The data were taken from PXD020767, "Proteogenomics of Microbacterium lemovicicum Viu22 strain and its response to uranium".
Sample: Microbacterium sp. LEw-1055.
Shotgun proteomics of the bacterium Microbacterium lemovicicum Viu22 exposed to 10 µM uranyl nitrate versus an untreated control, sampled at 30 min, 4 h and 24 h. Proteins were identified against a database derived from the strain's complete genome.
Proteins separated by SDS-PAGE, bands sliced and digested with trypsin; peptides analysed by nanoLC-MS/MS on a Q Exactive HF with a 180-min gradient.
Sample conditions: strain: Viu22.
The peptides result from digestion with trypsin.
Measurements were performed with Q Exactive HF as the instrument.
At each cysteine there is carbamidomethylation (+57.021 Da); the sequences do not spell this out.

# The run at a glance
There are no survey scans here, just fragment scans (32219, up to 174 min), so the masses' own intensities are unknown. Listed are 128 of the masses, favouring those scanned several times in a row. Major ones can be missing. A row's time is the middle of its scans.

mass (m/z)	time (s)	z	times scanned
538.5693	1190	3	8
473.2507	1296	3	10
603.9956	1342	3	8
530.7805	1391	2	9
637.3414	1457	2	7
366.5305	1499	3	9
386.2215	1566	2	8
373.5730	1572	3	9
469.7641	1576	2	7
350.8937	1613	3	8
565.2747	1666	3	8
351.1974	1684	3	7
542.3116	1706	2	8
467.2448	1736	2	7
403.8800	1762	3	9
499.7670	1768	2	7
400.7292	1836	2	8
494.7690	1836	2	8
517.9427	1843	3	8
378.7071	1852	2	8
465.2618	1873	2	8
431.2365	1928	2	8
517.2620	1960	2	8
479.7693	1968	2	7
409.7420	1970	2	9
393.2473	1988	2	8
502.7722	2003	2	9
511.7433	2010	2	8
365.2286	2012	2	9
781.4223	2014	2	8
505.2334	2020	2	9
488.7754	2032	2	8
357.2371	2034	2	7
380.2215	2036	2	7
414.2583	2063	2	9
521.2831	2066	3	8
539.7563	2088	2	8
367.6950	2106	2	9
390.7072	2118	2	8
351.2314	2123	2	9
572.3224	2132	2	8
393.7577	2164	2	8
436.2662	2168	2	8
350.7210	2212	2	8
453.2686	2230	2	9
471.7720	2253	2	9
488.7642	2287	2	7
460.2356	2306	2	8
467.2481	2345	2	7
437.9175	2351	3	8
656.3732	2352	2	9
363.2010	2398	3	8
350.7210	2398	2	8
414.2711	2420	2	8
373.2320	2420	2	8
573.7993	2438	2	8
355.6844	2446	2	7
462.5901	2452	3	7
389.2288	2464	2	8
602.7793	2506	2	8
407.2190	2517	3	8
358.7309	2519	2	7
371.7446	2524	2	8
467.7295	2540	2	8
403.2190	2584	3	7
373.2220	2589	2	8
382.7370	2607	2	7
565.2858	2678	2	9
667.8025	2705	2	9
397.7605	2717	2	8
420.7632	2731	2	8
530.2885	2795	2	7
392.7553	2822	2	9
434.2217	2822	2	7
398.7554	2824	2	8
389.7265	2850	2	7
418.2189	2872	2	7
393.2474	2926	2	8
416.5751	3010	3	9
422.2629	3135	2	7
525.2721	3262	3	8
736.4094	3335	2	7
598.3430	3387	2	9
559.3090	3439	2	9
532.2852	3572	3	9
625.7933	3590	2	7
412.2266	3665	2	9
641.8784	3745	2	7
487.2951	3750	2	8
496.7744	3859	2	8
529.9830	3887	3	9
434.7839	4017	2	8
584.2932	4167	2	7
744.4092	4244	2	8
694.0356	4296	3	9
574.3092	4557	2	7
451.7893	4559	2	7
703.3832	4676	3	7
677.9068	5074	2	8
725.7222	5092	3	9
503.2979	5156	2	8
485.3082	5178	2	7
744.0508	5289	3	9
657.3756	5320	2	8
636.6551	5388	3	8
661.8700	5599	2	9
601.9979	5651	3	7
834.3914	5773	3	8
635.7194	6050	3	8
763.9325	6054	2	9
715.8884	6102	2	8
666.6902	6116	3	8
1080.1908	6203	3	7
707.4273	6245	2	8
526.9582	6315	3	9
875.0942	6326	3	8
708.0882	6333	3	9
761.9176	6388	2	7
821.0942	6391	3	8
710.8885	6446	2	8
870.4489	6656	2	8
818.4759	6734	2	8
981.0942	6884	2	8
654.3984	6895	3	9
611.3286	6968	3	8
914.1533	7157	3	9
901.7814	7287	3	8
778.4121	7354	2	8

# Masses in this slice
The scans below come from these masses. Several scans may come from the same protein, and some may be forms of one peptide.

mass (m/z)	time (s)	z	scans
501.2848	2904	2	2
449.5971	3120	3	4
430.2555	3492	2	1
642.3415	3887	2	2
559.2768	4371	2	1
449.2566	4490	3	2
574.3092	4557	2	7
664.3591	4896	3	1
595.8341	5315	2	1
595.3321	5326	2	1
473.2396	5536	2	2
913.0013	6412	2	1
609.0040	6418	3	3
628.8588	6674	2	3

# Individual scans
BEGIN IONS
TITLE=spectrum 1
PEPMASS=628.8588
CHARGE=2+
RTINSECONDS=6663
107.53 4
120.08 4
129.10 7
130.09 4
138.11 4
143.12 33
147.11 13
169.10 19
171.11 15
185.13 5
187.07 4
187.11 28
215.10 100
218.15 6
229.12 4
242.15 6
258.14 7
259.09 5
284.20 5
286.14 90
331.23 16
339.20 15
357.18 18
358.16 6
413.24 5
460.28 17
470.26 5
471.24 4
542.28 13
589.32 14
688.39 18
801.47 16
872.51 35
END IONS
Fragment matches: y1 +K = 147.11; y2 +A = 218.15; y3 +L = 331.23; y4 +E = 460.28; y5 +E = 589.32; y6 +V = 688.39; y7 +L = 801.47; y8 +A = 872.51; b2 +VD = 215.10; b3 +A = 286.14; y1-18 = 129.10; y1-17 = 130.09; a2 = 187.11; a3 = 258.14; internal AV-28 = 143.12; internal AV = 171.11; internal AL = 185.13; internal DA = 187.07; internal VE = 229.12; internal AVA = 242.15; internal EE = 259.09; internal VAL = 284.20; internal DAVA = 357.18; internal VEE = 358.16; internal ALVE = 413.24; internal LVEE = 471.24
Best match: VDAVALVEELAK (99%)

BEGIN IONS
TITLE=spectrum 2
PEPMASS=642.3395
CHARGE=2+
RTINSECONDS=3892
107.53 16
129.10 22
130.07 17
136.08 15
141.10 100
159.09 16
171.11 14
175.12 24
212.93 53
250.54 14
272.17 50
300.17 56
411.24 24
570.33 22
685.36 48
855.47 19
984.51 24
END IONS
Fragment matches: y1 +R = 175.12; y6 = 570.33; y7 +D = 685.36; y9 +AV = 855.47; y10 +E = 984.51; b2 +IW = 300.17; y4-17 = 411.24; a2 = 272.17; internal AV = 171.11; Imm-W = 159.09
Best match: IWEAVDAAPGVR (90%)

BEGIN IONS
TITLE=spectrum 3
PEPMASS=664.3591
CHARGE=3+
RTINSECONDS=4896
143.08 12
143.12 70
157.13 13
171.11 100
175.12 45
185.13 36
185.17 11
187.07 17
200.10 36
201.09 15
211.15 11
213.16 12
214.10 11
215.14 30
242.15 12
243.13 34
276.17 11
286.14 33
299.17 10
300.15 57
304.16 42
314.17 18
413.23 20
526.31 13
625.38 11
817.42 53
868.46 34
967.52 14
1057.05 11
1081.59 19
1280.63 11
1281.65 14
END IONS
Fragment matches: y1 +R = 175.12; y2 +T = 276.17; y3 +H = 413.23; y4 +L = 526.31; y5 +V = 625.38; y7 +NE = 868.46; y8 +V = 967.52; y9 +N = 1081.59; b2 +VA = 171.11; b3 +E = 300.15; a2 = 143.12; internal LV-28 = 185.17; internal AQ = 200.10; internal AE = 201.09; internal LV = 213.16; internal EL-28 = 215.14; internal EL = 243.13; internal VAQ = 299.17; internal AEL = 314.17
Best match: VAELVAQAGANVNEVLHTR (99%)

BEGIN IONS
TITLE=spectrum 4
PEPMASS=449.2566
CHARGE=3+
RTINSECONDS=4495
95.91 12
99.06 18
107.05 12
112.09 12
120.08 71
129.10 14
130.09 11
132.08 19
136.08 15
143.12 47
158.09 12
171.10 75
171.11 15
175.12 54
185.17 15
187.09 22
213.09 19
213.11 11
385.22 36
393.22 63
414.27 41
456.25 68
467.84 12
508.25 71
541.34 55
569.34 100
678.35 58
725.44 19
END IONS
Fragment matches: y1 +R = 175.12; y3 +AF = 393.22; y4 +D = 508.25; y6 +GL = 678.35; b3 +RVE = 385.22; b4 +A = 456.25; b5 +L = 569.34; b7 +VG = 725.44; y1-17 = 158.09; b2-17^2 = 120.08; a5 = 541.34; internal GL-28 = 143.12; internal GL = 171.11; Imm-R-17 = 112.09
Best match: RVEALVGLDAFR (99%)

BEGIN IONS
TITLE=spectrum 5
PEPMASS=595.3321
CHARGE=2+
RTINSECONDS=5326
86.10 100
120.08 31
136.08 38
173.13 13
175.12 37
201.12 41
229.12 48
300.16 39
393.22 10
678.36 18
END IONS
Relative to scan 4, this peptide measures about 156.10 Da lighter. The peaks in common include that scan's y1, y3 and y6. Moved by the same mass: scan 4's b3 to 229.12 (b2 here), b4 to 300.16 (b3 here).
Fragment matches: y1 +R = 175.12; y3 +AF = 393.22; y6 +GLD = 678.36; b2 +VE = 229.12; b3 +A = 300.16; a2 = 201.12; Imm-L/I = 86.10; Imm-F = 120.08
Best match: VEALVGLDAFR (99%)

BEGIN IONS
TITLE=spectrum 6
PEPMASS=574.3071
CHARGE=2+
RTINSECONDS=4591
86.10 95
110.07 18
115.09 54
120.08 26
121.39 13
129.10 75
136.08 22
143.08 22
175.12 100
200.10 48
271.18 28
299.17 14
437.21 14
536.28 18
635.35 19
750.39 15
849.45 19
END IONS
Fragment matches: y1 +R = 175.12; y3 +FD = 437.21; y4 +V = 536.28; y5 +V = 635.35; y6 +D = 750.39; y7 +V = 849.45; b2 +AA = 143.08; b3 +G = 200.10; b4 +V = 299.17; a2 = 115.09; a4 = 271.18; Imm-F = 120.08
Best match: AAGVVDVVFDR (99%)

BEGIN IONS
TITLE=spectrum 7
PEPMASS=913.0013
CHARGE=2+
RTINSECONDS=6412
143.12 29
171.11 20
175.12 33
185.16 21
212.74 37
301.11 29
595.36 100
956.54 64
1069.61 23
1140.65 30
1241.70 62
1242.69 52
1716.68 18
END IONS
Fragment matches: y1 +R = 175.12; y5 = 595.36; y8 +FVD = 956.54; y9 +I = 1069.61; y10 +A = 1140.65; y11 +T = 1241.70; b2 +AV = 171.11; a2 = 143.12; internal GDQ = 301.11
Best match: AVGDQLTAIFVDHGLLR (90%)

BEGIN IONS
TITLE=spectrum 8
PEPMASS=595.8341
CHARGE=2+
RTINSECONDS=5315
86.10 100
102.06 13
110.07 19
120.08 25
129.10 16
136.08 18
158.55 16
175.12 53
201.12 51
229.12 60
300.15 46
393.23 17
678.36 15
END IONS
Fragment matches: y1 +R = 175.12; y3 +AF = 393.23; y6 +GLD = 678.36; b2 +VE = 229.12; b3 +A = 300.15; a2 = 201.12; Imm-L/I = 86.10; Imm-E = 102.06; Imm-F = 120.08
Best match: VEALVGLDAFR picked at isotope +1 (99%)

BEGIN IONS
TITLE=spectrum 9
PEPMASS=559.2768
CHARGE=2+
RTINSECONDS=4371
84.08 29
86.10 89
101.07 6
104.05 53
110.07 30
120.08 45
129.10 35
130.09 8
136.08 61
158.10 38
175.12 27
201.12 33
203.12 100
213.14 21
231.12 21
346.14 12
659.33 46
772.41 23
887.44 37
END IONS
Fragment matches: y1 +R = 175.12; y6 = 659.33; y7 +I = 772.41; y8 +D = 887.44; b2 +MV = 231.12; b3 +D = 346.14; a2 = 203.12; Imm-L/I = 86.10; Imm-M = 104.05
Best match: MVDIGGPWSR (90%)

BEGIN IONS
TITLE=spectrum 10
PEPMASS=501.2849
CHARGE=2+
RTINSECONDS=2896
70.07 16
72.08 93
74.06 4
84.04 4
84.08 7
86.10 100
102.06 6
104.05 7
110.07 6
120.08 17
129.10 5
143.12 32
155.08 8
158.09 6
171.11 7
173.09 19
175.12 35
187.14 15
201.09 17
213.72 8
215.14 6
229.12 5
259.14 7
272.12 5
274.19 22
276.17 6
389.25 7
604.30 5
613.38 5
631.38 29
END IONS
Fragment matches: y1 +R = 175.12; y2 +T = 276.17; y3 +I = 389.25; b2 +EA = 201.09; b3 +A = 272.12; y1-17 = 158.09; y2-17 = 259.14; a1 = 102.06; a2 = 173.09; internal AV-28 = 143.12; internal AV = 171.11; internal IT-28 = 187.14; internal IT = 215.14; internal VE = 229.12; Imm-V = 72.08; Imm-T = 74.06; Imm-E-18 = 84.04; Imm-L/I = 86.10
Best match: EAAVEIITR (99%)

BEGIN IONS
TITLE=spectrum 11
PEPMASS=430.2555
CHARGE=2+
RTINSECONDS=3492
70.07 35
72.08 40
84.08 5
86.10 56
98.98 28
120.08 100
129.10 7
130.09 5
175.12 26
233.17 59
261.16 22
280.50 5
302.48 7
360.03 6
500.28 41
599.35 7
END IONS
Fragment matches: y1 +R = 175.12; y4 +PVE = 500.28; y5 +V = 599.35; b2 +FL = 261.16; a2 = 233.17; Imm-P = 70.07; Imm-V = 72.08; Imm-L/I = 86.10; Imm-F = 120.08
Best match: FLVPVER (60%)

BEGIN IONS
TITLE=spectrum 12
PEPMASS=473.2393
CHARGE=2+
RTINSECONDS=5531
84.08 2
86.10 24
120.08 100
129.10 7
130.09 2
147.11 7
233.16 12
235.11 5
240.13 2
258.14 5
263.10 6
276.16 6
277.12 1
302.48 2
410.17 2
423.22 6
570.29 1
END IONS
Fragment matches: y1 +K = 147.11; y2 +E = 276.16; y3 +F = 423.22; y4 +F = 570.29; y1-18 = 129.10; y1-17 = 130.09; y2-18 = 258.14; a2 = 233.16; internal DF-28 = 235.11; internal DF = 263.10; internal FE = 277.12; internal DFF = 410.17; Imm-K-17 = 84.08; Imm-L/I = 86.10; Imm-F = 120.08
Best match: FLDFFEK (98%)

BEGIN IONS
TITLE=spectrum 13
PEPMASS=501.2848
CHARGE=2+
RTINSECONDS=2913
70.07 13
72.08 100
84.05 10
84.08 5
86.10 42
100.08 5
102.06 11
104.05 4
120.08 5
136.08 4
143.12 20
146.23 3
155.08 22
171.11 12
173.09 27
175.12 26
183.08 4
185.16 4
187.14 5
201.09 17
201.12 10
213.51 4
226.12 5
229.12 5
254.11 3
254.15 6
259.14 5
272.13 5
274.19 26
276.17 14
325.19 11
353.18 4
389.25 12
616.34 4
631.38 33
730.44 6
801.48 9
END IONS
Same precursor as scan 10 and at about the same time. The peaks in common include that scan's b2, b3, y1, y2 and y3.
Fragment matches: y1 +R = 175.12; y2 +T = 276.17; y3 +I = 389.25; y5 +EI = 631.38; y6 +V = 730.44; y7 +A = 801.48; b2 +EA = 201.09; b3 +A = 272.13; y2-17 = 259.14; b2-18 = 183.08; b3-18 = 254.11; b4-18 = 353.18; a1 = 102.06; a2 = 173.09; internal AV-28 = 143.12; internal AV = 171.11; internal VE-28 = 201.12; internal VE = 229.12; Imm-V = 72.08; Imm-E-18 = 84.05; Imm-L/I = 86.10
Best match: EAAVEIITR (99%)

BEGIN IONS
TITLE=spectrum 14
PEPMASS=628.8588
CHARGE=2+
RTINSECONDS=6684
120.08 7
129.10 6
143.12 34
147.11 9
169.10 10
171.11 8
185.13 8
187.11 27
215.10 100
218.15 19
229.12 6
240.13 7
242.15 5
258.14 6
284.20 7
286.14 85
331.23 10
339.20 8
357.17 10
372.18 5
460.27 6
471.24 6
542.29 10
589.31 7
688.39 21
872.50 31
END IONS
The same precursor as scan 1 and at about the same time. Recurring here: that scan's b3, y1, y2, y3, y4, y5, y6 and y8.
Fragment matches: y1 +K = 147.11; y2 +A = 218.15; y3 +L = 331.23; y4 +E = 460.27; y5 +E = 589.31; y6 +V = 688.39; y8 +AL = 872.50; b2 +VD = 215.10; b3 +A = 286.14; y1-18 = 129.10; a2 = 187.11; a3 = 258.14; internal AV-28 = 143.12; internal AV = 171.11; internal AL = 185.13; internal VE = 229.12; internal AVA = 242.15; internal VAL = 284.20; internal DAVA = 357.17; internal EEL = 372.18; internal LVEE = 471.24
Best match: VDAVALVEELAK (99%)

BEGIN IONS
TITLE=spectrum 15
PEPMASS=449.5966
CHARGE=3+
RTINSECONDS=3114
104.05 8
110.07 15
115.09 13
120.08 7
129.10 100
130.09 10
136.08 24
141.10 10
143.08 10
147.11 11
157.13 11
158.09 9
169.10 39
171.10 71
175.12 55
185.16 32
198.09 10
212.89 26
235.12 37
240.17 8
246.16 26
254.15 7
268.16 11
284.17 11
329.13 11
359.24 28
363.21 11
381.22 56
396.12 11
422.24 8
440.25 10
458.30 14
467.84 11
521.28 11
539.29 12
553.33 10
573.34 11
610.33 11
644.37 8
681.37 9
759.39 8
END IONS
Fragment matches: y1 +K = 147.11; y2 +H = 284.17; y3 +P = 381.22; y5 +GT = 539.29; y6 +A = 610.33; y7 +A = 681.37; b6 = 553.33; y1-18 = 129.10; y1-17 = 130.09; y3-18 = 363.21; y5-18 = 521.28; Imm-H = 110.07
Best match: LPAVTALAAGTPHK (99%)
Probably co-isolated: QSMLKDADVLAR, 3+, precursor 449.57. Ions: y1 = 175.12; y2 = 246.16; y3 = 359.24; y4 = 458.30; y5 = 573.34; y6 = 644.37

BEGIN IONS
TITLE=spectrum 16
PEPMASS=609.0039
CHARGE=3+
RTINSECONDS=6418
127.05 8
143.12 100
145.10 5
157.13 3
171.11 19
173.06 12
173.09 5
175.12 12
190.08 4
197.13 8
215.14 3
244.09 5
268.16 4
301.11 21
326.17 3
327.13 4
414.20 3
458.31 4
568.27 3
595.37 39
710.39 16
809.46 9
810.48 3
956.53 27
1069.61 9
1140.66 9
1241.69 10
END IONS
The same neutral mass as scan 7, in a different charge state and at about the same time. Shared peaks include scan 7's b2, y1, y5, y8, y9, y10 and y11.
Fragment matches: y1 +R = 175.12; y4 +GLL = 458.31; y5 +H = 595.37; y6 +D = 710.39; y7 +V = 809.46; y8 +F = 956.53; y9 +I = 1069.61; y10 +A = 1140.66; y11 +T = 1241.69; b2 +AV = 171.11; a2 = 143.12; internal TA-28 = 145.10; internal GD = 173.06; internal TA = 173.09; internal LT-18 = 197.13; internal LT = 215.14; internal DQ = 244.09; internal GDQ = 301.11; internal GDQL = 414.20
Best match: AVGDQLTAIFVDHGLLR (99%)

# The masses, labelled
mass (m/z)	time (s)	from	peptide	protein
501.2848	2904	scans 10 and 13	EAAVEIITR	-
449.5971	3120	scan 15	LPAVTALAAGTPHK	-
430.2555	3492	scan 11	FLVPVER (uncertain)	-
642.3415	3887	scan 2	IWEAVDAAPGVR	-
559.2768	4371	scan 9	MVDIGGPWSR	alaS
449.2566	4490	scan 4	RVEALVGLDAFR	alaS
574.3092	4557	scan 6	AAGVVDVVFDR	-
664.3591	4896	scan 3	VAELVAQAGANVNEVLHTR	-
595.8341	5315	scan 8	VEALVGLDAFR picked at isotope +1	alaS
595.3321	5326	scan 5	VEALVGLDAFR	alaS
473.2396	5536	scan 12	FLDFFEK	alaS
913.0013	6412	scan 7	AVGDQLTAIFVDHGLLR	-
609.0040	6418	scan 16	AVGDQLTAIFVDHGLLR	-
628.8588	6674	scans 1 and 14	VDAVALVEELAK	-

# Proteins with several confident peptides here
- Scans 4, 5, 8, 9 and 12: 4 peptides of Alanine--tRNA ligase (alaS, A0A4Y3QL16, Microbacterium testaceum). These scans cover residues 10-16, 663-672 and 703-714 of its 889 residues.